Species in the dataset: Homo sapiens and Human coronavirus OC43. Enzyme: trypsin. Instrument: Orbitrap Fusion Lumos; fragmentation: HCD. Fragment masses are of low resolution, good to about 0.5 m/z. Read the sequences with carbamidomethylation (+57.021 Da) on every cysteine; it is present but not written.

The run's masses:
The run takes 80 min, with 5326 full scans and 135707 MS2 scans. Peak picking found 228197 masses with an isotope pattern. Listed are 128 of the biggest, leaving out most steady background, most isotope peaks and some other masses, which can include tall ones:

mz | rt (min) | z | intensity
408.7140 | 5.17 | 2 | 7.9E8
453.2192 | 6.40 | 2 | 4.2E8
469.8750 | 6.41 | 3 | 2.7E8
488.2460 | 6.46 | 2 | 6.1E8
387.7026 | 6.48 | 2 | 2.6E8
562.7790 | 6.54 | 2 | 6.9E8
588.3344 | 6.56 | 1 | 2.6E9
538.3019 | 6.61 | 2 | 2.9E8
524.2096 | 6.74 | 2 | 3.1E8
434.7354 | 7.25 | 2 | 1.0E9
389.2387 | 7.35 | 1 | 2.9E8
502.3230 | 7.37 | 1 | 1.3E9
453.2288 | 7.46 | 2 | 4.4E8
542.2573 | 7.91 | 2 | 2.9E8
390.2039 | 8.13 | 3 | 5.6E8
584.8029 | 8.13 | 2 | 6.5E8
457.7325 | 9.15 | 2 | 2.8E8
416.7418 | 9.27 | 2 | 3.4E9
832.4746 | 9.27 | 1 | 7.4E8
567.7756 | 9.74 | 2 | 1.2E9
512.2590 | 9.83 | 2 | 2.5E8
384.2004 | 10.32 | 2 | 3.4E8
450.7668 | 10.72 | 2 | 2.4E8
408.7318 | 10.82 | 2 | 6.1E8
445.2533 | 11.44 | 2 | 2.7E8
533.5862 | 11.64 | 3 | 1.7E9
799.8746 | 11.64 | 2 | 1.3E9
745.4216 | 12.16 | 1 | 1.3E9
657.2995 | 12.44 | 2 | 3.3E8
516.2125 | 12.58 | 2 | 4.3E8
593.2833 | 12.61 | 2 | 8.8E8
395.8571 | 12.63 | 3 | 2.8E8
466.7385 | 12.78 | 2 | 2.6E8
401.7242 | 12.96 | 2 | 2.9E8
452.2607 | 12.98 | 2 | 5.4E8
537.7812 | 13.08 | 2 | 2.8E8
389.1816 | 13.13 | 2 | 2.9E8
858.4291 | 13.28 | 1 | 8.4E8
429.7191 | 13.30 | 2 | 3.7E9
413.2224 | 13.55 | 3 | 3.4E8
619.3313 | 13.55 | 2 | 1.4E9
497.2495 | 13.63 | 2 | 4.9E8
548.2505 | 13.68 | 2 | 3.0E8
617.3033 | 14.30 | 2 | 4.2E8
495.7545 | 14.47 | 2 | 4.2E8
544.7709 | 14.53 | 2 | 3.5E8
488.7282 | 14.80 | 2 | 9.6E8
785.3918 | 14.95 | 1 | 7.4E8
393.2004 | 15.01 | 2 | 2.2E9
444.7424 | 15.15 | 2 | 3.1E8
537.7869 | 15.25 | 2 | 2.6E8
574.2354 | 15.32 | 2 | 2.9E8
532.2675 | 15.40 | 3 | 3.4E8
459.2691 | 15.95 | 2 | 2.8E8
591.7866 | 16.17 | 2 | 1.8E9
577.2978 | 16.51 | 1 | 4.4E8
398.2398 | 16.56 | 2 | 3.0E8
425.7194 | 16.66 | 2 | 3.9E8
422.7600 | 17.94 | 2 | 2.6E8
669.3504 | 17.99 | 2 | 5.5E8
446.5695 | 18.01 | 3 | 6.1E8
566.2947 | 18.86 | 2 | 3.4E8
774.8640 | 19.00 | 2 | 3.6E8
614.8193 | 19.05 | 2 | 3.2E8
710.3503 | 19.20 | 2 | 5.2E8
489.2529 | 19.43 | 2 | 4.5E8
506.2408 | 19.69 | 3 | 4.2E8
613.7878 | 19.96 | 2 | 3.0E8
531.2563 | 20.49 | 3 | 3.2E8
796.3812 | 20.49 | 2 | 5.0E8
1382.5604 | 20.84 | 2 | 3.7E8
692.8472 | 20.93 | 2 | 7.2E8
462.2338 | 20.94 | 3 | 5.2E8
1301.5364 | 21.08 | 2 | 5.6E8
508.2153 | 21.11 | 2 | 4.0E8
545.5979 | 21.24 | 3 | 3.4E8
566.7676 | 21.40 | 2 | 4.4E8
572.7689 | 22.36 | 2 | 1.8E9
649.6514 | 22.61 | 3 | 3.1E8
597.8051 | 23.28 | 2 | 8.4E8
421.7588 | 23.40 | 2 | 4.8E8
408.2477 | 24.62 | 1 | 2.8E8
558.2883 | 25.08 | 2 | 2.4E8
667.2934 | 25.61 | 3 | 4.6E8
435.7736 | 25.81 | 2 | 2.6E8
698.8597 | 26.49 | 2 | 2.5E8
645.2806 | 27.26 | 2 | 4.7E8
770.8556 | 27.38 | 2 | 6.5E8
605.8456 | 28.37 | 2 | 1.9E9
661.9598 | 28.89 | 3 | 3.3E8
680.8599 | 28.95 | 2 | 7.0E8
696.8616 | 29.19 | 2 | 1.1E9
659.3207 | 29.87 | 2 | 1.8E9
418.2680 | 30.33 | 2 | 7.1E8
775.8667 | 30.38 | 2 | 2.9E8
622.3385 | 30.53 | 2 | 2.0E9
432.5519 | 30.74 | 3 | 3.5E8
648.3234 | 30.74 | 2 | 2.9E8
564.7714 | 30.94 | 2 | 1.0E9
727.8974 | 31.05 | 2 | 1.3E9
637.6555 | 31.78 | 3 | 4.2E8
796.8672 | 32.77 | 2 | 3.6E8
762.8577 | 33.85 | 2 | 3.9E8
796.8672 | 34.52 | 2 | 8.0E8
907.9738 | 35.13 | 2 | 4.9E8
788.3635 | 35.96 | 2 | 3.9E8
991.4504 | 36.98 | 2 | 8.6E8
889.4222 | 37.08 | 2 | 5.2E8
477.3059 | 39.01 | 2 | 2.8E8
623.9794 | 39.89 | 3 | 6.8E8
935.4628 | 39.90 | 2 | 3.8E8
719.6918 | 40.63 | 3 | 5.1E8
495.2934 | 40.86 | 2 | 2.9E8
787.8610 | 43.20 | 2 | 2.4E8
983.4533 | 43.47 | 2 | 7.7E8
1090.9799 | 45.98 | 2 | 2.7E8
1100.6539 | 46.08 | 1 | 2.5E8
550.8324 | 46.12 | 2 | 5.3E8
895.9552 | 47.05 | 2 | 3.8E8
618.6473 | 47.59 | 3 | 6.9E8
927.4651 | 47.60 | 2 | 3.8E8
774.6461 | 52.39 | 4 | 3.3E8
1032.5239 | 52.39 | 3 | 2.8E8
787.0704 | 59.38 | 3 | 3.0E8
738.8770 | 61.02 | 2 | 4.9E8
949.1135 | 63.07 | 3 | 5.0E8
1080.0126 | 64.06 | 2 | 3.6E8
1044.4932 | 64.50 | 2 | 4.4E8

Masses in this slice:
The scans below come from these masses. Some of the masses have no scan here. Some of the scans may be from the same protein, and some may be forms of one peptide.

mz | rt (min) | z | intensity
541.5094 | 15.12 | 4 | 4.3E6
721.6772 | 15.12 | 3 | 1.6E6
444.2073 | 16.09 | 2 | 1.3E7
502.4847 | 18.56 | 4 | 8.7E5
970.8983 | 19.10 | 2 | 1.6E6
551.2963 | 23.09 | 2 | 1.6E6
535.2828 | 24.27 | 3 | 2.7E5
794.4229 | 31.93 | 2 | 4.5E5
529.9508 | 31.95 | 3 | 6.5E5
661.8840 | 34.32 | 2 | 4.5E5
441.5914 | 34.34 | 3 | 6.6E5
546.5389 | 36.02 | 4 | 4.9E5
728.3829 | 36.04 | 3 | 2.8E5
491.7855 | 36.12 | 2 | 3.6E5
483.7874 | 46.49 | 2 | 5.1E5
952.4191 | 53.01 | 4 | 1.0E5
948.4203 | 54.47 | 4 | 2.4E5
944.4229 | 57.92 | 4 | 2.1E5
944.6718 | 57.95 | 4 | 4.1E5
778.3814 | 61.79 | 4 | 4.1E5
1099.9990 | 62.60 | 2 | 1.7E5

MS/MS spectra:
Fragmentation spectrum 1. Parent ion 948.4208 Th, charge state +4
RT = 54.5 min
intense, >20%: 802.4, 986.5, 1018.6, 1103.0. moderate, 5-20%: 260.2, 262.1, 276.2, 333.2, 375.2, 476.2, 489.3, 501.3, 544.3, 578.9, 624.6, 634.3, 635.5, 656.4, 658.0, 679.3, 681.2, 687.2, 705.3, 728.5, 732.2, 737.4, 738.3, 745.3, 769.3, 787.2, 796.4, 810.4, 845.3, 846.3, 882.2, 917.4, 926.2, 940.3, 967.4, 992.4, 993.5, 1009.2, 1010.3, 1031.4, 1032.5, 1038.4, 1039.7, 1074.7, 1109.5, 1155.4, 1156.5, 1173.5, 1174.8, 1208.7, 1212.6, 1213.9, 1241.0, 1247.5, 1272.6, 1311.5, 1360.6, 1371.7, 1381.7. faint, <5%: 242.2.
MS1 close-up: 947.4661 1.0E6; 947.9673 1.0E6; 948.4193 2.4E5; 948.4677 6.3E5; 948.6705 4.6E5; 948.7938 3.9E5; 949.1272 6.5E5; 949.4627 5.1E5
Likeliest peptide: SSCHFLLFYGVGCDIPSSGNTSQMSM(ox)DHEELLR [low, 45%]; or SSCHFLLFYGVGCDIPSSGNTSQM(ox)SMDHEELLR [low, 40%]
From: Neurofibromin (NF1, P21359)
What each peak is, taking the likeliest candidate:
656.4 → b(11) 2+
679.3 → y(18) 3+
732.2 → b(6)
796.4 → y(6)
845.3 → b(7)
846.3 → b(7) iso1
917.4 → y(16)-NH3 2+ or y(16)-H2O 2+
926.2 → y(16) 2+
992.4 → b(8)
993.5 → b(8) iso1
1074.7 → y(19) 2+
1155.4 → b(9)
1212.6 → b(10)
1311.5 → b(11)

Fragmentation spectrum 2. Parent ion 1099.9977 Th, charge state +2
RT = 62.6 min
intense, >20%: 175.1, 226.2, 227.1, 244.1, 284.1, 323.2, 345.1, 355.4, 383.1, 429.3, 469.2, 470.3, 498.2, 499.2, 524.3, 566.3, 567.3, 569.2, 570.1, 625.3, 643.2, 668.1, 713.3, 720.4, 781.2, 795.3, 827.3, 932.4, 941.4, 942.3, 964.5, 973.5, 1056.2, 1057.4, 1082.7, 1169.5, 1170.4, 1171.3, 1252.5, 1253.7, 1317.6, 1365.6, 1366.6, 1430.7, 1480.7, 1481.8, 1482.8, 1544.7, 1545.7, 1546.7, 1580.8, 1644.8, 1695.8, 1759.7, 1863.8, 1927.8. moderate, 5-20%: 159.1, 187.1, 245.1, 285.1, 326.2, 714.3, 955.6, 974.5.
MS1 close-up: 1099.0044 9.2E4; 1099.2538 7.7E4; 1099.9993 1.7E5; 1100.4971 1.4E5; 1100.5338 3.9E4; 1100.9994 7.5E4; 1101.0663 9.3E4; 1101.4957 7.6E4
Likeliest peptide: GSQPADVDLM(ox)IDCLVSCFR [high, 90%]
From: Neurofibromin (NF1, P21359)
What each peak is:
175.1 → y(1)
569.2 → y(4)
668.1 → y(5)
781.2 → y(6)
941.4 → y(7)
942.3 → y(7) iso1
1056.2 → y(8)
1169.5 → y(9)
1170.4 → y(9) iso1
1544.7 → y(12)

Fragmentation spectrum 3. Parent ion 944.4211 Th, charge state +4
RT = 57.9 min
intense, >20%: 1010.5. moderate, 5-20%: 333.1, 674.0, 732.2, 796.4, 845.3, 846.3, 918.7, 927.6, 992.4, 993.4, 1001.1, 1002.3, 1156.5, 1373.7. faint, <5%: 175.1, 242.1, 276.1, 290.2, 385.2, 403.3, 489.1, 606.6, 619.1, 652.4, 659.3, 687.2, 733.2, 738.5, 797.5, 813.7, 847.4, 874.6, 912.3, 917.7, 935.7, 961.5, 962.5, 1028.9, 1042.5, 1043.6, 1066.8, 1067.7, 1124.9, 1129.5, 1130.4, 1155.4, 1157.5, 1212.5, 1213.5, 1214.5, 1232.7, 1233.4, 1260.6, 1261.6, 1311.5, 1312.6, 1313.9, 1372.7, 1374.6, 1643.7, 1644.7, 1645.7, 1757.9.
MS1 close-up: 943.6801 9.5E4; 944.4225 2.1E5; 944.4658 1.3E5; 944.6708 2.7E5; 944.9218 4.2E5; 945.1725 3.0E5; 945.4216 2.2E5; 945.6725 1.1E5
Likeliest peptide: SSCHFLLFYGVGCDIPSSGNTSQMSMDHEELLR [very high, 99%]
From: Neurofibromin (NF1, P21359)
What each peak is:
619.1 → b(5)
659.3 → y(5)
674.0 → y(18) 3+
732.2 → b(6)
733.2 → b(6) iso1
796.4 → y(6)
797.5 → y(6) iso1
845.3 → b(7)
927.6 → b(16) 2+
961.5 → y(17) 2+
992.4 → b(8)
1042.5 → y(8)
1129.5 → y(9)
1130.4 → y(9) iso1
1155.4 → b(9)
1212.5 → b(10)
1232.7 → y(22) 2+
1260.6 → y(10)
1311.5 → b(11)
1643.7 → b(14)
1644.7 → b(14) iso1

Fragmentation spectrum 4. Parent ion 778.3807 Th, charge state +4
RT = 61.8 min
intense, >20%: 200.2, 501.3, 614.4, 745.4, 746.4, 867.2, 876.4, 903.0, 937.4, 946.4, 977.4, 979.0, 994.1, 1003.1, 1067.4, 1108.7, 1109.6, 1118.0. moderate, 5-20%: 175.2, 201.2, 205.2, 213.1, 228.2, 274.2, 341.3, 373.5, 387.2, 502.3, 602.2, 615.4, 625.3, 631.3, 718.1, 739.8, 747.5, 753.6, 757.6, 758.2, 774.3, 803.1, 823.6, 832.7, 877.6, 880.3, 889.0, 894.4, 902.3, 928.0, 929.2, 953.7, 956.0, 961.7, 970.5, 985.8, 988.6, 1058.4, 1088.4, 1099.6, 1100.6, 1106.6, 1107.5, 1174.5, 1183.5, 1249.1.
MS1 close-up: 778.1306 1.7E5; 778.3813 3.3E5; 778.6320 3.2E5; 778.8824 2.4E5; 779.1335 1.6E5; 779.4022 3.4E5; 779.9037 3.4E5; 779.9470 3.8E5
Likeliest peptide: NLLDNHTEGSSEHLGQASIETMMLNLVR at M+1 [low, 45%]; or NLLDNHTEGSSEHLGQ(deam)ASIETMMLNLVR [very low, 30%]; or NLLDN(deam)HTEGSSEHLGQASIETMMLNLVR [very low, 5%]; or anything else [very low, 20%]
From: Neurofibromin (NF1, P21359)
What each peak is, taking the likeliest candidate:
175.2 → y(1)
200.2 → a(2)
228.2 → b(2)
274.2 → y(2)
341.3 → b(3)
373.5 → y(6) 2+
387.2 → y(3)
501.3 → y(4)
502.3 → y(4) iso1
614.4 → y(5)
615.4 → y(5) iso1
631.3 → b(18) 3+
718.1 → b(13) 2+
745.4 → y(6)
746.4 → y(6) iso1
753.6 → y(13) 2+
774.3 → b(14) 2+
803.1 → b(15) 2+
832.7 → b(23) 3+
867.2 → b(16) 2+
876.4 → y(7)
902.3 → b(17) 2+
937.4 → b(8)
946.4 → b(18) 2+ or b(26) 3+
961.7 → y(26) 3+
977.4 → y(8)
1067.4 → b(20) 2+
1106.6 → y(9)
1107.5 → y(9) iso1
1108.7 → b(21)-H2O 2+
1118.0 → b(21) 2+
1174.5 → b(22)-NH3 2+ or b(22)-H2O 2+
1183.5 → b(22) 2+

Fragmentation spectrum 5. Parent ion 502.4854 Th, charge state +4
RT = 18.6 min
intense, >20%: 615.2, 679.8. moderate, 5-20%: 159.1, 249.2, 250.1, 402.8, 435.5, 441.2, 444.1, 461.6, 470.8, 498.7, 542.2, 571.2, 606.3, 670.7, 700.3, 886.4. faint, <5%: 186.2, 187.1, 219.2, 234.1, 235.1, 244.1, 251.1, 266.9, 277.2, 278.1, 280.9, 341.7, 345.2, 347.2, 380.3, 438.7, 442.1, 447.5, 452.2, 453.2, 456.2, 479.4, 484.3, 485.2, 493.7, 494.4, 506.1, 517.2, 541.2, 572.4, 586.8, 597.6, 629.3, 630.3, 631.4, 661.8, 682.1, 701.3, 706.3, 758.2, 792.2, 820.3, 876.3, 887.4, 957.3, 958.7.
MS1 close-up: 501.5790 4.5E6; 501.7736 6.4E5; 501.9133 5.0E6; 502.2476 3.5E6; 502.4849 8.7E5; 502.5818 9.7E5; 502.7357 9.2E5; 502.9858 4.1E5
Likeliest peptide: IEHPTAGNTEAWEDTHAK [very high, 99%]
From: Neurofibromin (NF1, P21359)
What each peak is:
159.1 → W immonium
380.3 → b(3)
456.2 → y(4)
571.2 → y(5)
572.4 → y(5) iso1
615.2 → b(17)-H2O 3+
670.7 → y(12)-H2O 2+
679.8 → y(12) 2+
700.3 → y(6)
701.3 → y(6) iso1
820.3 → b(8)
957.3 → y(8)

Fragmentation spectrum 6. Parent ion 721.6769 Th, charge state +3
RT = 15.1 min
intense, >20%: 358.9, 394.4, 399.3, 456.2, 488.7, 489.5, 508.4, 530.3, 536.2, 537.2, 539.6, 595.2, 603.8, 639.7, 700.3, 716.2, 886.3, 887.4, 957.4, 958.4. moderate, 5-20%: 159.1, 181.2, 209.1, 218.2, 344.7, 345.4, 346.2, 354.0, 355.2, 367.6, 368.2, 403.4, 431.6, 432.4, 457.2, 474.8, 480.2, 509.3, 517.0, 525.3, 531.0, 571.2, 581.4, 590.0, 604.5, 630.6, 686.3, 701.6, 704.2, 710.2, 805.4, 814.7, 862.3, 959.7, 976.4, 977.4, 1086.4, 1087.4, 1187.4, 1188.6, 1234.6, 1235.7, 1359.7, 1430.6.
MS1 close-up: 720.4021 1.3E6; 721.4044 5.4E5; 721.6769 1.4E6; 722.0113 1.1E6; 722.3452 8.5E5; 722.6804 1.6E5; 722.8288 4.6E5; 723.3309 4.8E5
Against scan 5, this peptide measures about 156.10 Da heavier. Recurring here: that scan's y(4), y(5), y(6) and y(8). Moved by the same mass: that scan's b(3) to 536.2 (b(4) here), b(8) to 976.4 (b(9) here).
Likeliest peptide: RIEHPTAGNTEAWEDTHAK [very high, 99%]
From: Neurofibromin (NF1, P21359)
What each peak is:
159.1 → W immonium
218.2 → y(2)
355.2 → y(3)
367.6 → b(6) 2+
399.3 → b(3)
431.6 → b(8) 2+
456.2 → y(4)
457.2 → y(4) iso1
488.7 → b(9) 2+
530.3 → b(10)-H2O 2+
536.2 → b(4)
537.2 → b(4) iso1
539.6 → b(10) 2+
571.2 → y(5)
595.2 → b(11)-H2O 2+ or b(11)-NH3 2+
603.8 → b(11) 2+ or b(16) 3+
639.7 → b(12) 2+
700.3 → y(6)
805.4 → b(7) or y(15)-H2O 2+
814.7 → y(15) 2+
862.3 → b(8)
886.3 → y(7)
887.4 → y(7) iso1
957.4 → y(8)
958.4 → y(8) iso1
976.4 → b(9)
977.4 → b(9) iso1
1086.4 → y(9)
1187.4 → y(10)
1188.6 → b(11)-H2O

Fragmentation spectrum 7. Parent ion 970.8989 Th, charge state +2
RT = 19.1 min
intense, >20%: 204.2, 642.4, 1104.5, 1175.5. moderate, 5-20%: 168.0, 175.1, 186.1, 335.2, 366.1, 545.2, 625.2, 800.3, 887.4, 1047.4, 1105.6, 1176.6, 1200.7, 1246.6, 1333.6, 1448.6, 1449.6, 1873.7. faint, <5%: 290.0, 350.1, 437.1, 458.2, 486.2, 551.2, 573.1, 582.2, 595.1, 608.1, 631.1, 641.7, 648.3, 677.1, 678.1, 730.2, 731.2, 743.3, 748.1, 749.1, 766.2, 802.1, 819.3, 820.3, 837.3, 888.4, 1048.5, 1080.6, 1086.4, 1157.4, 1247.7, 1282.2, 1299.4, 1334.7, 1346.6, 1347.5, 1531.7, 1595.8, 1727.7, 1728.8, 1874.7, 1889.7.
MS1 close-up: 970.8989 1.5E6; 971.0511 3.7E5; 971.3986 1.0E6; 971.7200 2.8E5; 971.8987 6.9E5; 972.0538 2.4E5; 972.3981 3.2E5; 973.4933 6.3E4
Likeliest peptide: GNSSM(ox)DSAAGCSGTPPICR [very high, 99%]
From: Neurofibromin (NF1, P21359)
What each peak is:
175.1 → y(1)
335.2 → y(2)
545.2 → y(4)
608.1 → b(6)
625.2 → y(5)-NH3
642.4 → y(5)
677.1 → b(7)-H2O
678.1 → b(7)-NH3
743.3 → y(6)
748.1 → b(8)-H2O
749.1 → b(8)-NH3
766.2 → b(8)
800.3 → y(7)
819.3 → b(9)-H2O
820.3 → b(9)-NH3
837.3 → b(9)
887.4 → y(8)
888.4 → y(8) iso1
1047.4 → y(9)
1048.5 → y(9) iso1
1104.5 → y(10)
1105.6 → y(10) iso1
1157.4 → y(11)-H2O
1175.5 → y(11)
1176.6 → y(11) iso1
1246.6 → y(12)
1247.7 → y(12) iso1
1299.4 → b(14)
1333.6 → y(13)
1334.7 → y(13) iso1
1448.6 → y(14)
1449.6 → y(14) iso1

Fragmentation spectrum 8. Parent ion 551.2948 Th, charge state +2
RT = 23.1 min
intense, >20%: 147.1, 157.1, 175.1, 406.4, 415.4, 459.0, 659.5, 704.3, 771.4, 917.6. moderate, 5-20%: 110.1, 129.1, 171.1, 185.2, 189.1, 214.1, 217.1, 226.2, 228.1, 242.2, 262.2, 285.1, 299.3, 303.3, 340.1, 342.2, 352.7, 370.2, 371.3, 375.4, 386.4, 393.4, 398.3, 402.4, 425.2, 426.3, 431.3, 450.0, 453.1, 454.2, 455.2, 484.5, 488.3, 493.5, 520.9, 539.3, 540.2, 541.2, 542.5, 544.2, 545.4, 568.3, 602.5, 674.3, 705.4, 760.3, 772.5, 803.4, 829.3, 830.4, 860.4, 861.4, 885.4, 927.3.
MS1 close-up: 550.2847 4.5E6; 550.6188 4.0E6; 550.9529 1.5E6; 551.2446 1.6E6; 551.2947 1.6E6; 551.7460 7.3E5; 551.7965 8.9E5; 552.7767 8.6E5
Likeliest peptide: ALGGVCLQQR [very high, 99%]
From: Neurofibromin (NF1, P21359)
What each peak is:
157.1 → a(2)
175.1 → y(1)
185.2 → b(2)
214.1 → a(3)
242.2 → b(3)
285.1 → y(2)-H2O
299.3 → b(4)
303.3 → y(2)
352.7 → y(5) 2+
398.3 → b(5)
402.4 → y(6) 2+
431.3 → y(3)
542.5 → precursor-H2O 2+
544.2 → y(4)
545.4 → y(4) iso1
704.3 → y(5)
705.4 → y(5) iso1
803.4 → y(6)
860.4 → y(7)
861.4 → y(7) iso1
917.6 → y(8)
927.3 → b(9)

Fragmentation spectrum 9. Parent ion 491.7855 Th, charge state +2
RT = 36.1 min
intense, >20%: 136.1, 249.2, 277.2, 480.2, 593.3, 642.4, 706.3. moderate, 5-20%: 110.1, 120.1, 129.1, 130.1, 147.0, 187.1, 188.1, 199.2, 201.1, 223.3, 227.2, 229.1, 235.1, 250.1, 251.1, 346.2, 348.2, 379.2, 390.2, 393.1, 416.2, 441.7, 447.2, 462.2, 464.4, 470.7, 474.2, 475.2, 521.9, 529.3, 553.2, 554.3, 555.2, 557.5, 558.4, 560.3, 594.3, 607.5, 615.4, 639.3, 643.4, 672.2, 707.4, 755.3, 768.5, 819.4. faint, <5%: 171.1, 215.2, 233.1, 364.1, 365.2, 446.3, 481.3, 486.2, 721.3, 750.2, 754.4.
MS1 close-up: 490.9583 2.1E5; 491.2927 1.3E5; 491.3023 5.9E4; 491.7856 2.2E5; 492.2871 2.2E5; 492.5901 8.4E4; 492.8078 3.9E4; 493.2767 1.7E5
Likeliest peptide: YLLLSM(ox)VK [very high, 99%]
From: Neurofibromin (NF1, P21359)
What each peak is:
129.1 → y(1)-H2O
130.1 → y(1)-NH3
147.0 → y(1)
229.1 → y(2)-NH3
249.2 → a(2)
277.2 → b(2)
390.2 → b(3)
393.1 → y(3)
462.2 → y(4)-H2O
480.2 → y(4)
481.3 → y(4) iso1
593.3 → y(5)
594.3 → y(5) iso1
706.3 → y(6)
707.4 → y(6) iso1
819.4 → y(7)

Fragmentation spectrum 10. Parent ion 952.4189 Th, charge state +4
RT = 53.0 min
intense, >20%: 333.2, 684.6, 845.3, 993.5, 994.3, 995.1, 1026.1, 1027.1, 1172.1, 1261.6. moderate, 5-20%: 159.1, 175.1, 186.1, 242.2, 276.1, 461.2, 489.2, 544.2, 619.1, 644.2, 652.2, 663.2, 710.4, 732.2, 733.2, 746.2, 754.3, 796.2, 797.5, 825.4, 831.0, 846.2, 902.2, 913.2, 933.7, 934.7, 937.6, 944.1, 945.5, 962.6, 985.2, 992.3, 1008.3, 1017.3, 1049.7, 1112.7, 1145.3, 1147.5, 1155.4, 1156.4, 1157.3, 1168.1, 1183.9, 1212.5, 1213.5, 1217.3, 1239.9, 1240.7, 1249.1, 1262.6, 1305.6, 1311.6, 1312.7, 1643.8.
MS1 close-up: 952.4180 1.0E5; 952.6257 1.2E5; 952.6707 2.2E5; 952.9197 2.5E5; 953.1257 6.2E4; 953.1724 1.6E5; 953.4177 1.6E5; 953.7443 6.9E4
Against scan 3, this peptide measures about 31.99 Da heavier. The peaks in common include that scan's b(5), b(6), b(7), b(8), b(9), b(10), b(11) and y(6).
Likeliest peptide: SSCHFLLFYGVGCDIPSSGNTSQM(ox)SM(ox)DHEELLR [very high, 99%]
From: Neurofibromin (NF1, P21359)
What each peak is:
175.1 → y(1)
619.1 → b(5)
684.6 → b(12) 2+ or y(18) 3+
732.2 → b(6)
754.3 → y(12) 2+ or y(20)-H2O 3+
796.2 → y(6)
845.3 → b(7)
846.2 → b(7) iso1
933.7 → y(16) 2+
992.3 → b(8)
1026.1 → y(18) 2+
1112.7 → y(29) 3+
1145.3 → y(9)
1155.4 → b(9)
1212.5 → b(10)
1240.7 → y(32) 3+
1311.6 → b(11)
1312.7 → b(11) iso1

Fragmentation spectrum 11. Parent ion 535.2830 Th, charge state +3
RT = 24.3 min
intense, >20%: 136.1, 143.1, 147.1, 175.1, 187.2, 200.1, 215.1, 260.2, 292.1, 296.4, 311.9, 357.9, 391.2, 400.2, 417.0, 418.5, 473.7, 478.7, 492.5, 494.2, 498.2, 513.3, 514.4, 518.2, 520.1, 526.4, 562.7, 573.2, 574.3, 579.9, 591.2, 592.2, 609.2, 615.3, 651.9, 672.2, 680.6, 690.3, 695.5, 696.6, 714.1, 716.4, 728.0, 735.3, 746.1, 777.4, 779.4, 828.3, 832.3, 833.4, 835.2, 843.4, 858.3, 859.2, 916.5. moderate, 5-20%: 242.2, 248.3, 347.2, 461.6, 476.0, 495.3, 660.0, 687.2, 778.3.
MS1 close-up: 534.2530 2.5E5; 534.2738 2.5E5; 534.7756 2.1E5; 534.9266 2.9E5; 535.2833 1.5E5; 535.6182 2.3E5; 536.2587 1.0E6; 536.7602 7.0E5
Likeliest peptide: LTSHQM(ox)LSSTEILK [very high, 99%]
From: Neurofibromin (NF1, P21359)
What each peak is:
147.1 → y(1)
187.2 → a(2) or y(3) 2+
215.1 → b(2)
242.2 → y(2)-H2O
260.2 → y(2)
357.9 → b(6) 2+
651.9 → y(11) 2+
690.3 → y(6)
695.5 → y(12) 2+
714.1 → b(6)
746.1 → y(13) 2+
777.4 → y(7)
778.3 → y(7) iso1

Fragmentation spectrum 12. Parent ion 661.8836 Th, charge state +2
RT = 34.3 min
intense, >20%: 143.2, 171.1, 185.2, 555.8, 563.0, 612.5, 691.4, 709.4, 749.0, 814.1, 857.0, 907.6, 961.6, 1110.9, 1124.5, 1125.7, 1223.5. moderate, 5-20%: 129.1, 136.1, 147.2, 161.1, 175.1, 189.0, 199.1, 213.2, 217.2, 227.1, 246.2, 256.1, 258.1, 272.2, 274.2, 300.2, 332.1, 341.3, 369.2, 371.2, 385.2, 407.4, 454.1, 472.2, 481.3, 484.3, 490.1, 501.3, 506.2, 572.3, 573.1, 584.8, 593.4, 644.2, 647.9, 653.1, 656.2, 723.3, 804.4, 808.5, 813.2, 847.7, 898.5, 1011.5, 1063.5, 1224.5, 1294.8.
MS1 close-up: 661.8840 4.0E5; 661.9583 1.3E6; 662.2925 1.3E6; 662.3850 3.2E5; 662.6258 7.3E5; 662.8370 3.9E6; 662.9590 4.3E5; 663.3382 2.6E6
Likeliest peptide: VLGNMVHAIQIK [very high, 99%]
From: Neurofibromin (NF1, P21359)
What each peak is:
129.1 → y(1)-H2O
147.2 → y(1)
185.2 → a(2)
213.2 → b(2)
371.2 → y(3)-NH3
484.3 → y(4)-NH3
501.3 → y(4)
555.8 → y(10) 2+
572.3 → y(5)
612.5 → y(11) 2+
653.1 → precursor-H2O 2+
709.4 → y(6)
723.3 → a(7)
804.4 → b(8)-H2O
808.5 → y(7)
1063.5 → b(10)
1223.5 → y(11)
1224.5 → y(11) iso1

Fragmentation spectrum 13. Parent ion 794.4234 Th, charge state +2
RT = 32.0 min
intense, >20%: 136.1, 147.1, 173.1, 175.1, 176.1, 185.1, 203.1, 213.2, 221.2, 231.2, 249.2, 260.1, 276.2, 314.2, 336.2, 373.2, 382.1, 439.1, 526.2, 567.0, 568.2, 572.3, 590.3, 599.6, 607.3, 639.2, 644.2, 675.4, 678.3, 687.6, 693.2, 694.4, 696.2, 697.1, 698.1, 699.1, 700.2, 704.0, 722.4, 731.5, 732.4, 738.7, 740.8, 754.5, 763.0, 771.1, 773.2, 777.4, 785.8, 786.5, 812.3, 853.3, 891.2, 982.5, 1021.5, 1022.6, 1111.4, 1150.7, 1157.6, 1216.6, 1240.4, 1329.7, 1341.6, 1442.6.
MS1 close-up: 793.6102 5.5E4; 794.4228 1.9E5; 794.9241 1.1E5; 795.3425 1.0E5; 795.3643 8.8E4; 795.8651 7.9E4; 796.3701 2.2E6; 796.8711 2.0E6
Against scan 11, the neutral mass is about 15.99 Da lighter. Shared peaks include scan 11's y(1), y(2) and y(7). Shifted by that mass, divided by the ion's charge: scan 11's b(6) to 698.1, y(11) 2+ to 644.2, y(12) 2+ to 687.6.
Likeliest peptide: LTSHQMLSSTEILK [very high, 99%]
From: Neurofibromin (NF1, P21359)
What each peak is:
147.1 → y(1)
260.1 → y(2)
373.2 → y(3)
439.1 → b(4)
644.2 → y(11) 2+
687.6 → y(12) 2+
698.1 → b(6)
777.4 → y(7)
1021.5 → y(9)

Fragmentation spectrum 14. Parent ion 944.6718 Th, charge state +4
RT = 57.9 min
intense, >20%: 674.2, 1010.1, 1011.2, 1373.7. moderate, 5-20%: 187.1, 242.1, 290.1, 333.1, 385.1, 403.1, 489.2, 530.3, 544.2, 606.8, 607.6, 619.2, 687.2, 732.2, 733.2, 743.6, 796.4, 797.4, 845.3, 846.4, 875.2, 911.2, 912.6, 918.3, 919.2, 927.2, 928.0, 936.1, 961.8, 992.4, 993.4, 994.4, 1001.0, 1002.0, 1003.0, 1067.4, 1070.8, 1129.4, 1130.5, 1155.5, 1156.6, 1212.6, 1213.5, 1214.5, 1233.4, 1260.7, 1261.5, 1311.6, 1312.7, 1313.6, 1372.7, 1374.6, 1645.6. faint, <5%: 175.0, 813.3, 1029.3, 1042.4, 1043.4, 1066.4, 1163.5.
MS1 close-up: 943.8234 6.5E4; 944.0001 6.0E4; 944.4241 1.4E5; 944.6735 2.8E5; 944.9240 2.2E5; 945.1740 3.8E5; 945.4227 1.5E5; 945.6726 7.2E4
Likeliest peptide: SSCHFLLFYGVGCDIPSSGNTSQMSMDHEELLR at M+1 [moderate, 75%]; or SSCHFLLFYGVGCDIPSSGN(deam)TSQMSMDHEELLR [very low, 5%]; or anything else [very low, 20%]
From: Neurofibromin (NF1, P21359)
What each peak is, taking the likeliest candidate:
530.3 → y(4)
619.2 → b(5)
732.2 → b(6)
733.2 → b(6) iso1
796.4 → y(6)
845.3 → b(7)
846.4 → b(7) iso1
911.2 → y(7)
927.2 → b(16) 2+
961.8 → y(17) 2+ or b(17)-H2O 2+
992.4 → b(8)
993.4 → b(8) iso1
1001.0 → y(18)-H2O 2+
1010.1 → y(18) 2+
1042.4 → y(8)
1066.4 → y(19) 2+
1129.4 → y(9)
1155.5 → b(9)
1212.6 → b(10)
1311.6 → b(11)

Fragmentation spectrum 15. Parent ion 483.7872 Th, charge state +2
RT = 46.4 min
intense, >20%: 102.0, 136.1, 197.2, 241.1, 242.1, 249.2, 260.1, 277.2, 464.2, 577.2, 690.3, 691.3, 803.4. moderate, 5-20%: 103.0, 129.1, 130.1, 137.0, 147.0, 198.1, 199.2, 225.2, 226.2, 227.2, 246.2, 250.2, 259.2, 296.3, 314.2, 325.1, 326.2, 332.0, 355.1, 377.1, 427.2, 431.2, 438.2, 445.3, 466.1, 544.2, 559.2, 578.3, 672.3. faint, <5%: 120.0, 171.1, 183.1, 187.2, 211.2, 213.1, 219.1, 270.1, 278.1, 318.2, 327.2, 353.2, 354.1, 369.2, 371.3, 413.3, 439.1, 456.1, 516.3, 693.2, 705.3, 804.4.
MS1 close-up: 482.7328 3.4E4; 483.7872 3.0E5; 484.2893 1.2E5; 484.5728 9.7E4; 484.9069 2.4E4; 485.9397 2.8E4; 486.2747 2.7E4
Against scan 9, this peptide measures about 16.00 Da lighter. The peaks in common include scan 9's b(2) and y(1). Moved by the same mass: scan 9's y(3) to 377.1, y(4) to 464.2, y(5) to 577.2, y(6) to 690.3, y(7) to 803.4.
Likeliest peptide: YLLLSMVK [very high, 99%]
From: Neurofibromin (NF1, P21359)
What each peak is:
129.1 → y(1)-H2O
130.1 → y(1)-NH3
147.0 → y(1)
246.2 → y(2)
249.2 → a(2)
259.2 → b(2)-H2O
277.2 → b(2)
377.1 → y(3)
464.2 → y(4)
559.2 → y(5)-H2O
577.2 → y(5)
578.3 → y(5) iso1
672.3 → y(6)-H2O
690.3 → y(6)
691.3 → y(6) iso1
803.4 → y(7)
804.4 → y(7) iso1

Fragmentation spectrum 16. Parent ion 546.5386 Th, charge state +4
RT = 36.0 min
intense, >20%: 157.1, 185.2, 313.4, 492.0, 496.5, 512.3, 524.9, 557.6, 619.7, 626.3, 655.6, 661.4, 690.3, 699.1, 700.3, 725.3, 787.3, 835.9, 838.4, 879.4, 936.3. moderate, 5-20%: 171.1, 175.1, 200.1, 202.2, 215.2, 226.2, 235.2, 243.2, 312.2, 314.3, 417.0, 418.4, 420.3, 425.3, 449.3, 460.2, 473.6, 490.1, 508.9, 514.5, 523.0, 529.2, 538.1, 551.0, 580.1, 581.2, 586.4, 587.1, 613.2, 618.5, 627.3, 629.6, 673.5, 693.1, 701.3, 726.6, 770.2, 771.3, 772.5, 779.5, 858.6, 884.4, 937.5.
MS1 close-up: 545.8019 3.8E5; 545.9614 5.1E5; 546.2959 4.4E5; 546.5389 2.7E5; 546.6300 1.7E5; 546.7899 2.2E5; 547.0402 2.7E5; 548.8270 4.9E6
Likeliest peptide: LAQNSPSTFHYVLVNSLHR [very high, 99%]
From: Neurofibromin (NF1, P21359)
What each peak is:
157.1 → a(2) or y(1)-H2O
175.1 → y(1)
185.2 → b(2)
312.2 → y(2)
425.3 → y(3)
473.6 → b(9) 2+
512.3 → y(4)
551.0 → y(9) 2+
557.6 → y(14) 3+
626.3 → y(5)
627.3 → y(5) iso1
673.5 → b(12) 2+
693.1 → y(11) 2+
725.3 → y(6)
779.5 → b(14) 2+
835.9 → y(14) 2+
838.4 → y(7)
879.4 → y(15) 2+
936.3 → y(16) 2+ or b(17) 2+
937.5 → y(8)

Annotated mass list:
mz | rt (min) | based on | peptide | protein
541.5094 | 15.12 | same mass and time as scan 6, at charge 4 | RIEHPTAGNTEAWEDTHAK | NF1
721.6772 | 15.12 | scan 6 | RIEHPTAGNTEAWEDTHAK | NF1
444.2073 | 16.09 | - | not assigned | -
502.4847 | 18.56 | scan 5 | IEHPTAGNTEAWEDTHAK | NF1
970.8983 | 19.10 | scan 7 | GNSSM(ox)DSAAGCSGTPPICR | NF1
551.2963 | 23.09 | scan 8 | ALGGVCLQQR | NF1
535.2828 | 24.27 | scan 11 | LTSHQM(ox)LSSTEILK | NF1
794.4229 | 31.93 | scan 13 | LTSHQMLSSTEILK | NF1
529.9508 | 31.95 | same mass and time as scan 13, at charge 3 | LTSHQMLSSTEILK | NF1
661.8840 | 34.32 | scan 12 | VLGNMVHAIQIK | NF1
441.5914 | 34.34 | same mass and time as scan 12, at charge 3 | VLGNMVHAIQIK | NF1
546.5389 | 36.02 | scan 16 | LAQNSPSTFHYVLVNSLHR | NF1
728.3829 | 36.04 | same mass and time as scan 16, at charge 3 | LAQNSPSTFHYVLVNSLHR | NF1
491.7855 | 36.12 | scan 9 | YLLLSM(ox)VK | NF1
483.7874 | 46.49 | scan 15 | YLLLSMVK | NF1
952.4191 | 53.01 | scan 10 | SSCHFLLFYGVGCDIPSSGNTSQM(ox)SM(ox)DHEELLR | NF1
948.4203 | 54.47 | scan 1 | SSCHFLLFYGVGCDIPSSGNTSQMSM(ox)DHEELLR (site uncertain) | NF1
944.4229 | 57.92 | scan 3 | SSCHFLLFYGVGCDIPSSGNTSQMSMDHEELLR | NF1
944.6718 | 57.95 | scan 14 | SSCHFLLFYGVGCDIPSSGNTSQMSMDHEELLR at M+1 (modification uncertain) | NF1
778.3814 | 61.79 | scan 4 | NLLDNHTEGSSEHLGQASIETMMLNLVR at M+1 (modification uncertain) | NF1
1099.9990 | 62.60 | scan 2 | GSQPADVDLM(ox)IDCLVSCFR | NF1

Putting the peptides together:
- Scans 1, 2, 3, 4, 5, 6, 7, 8, 9, 10, 11, 12, 13, 14, 15 and 16: 11 peptides of Neurofibromin (NF1, P21359). These scans cover residues 367-385, 398-416, 491-498, 585-598, 620-652, 663-681, 765-783, 846-855, 970-997 and 1001-1012 of its 2839 residues.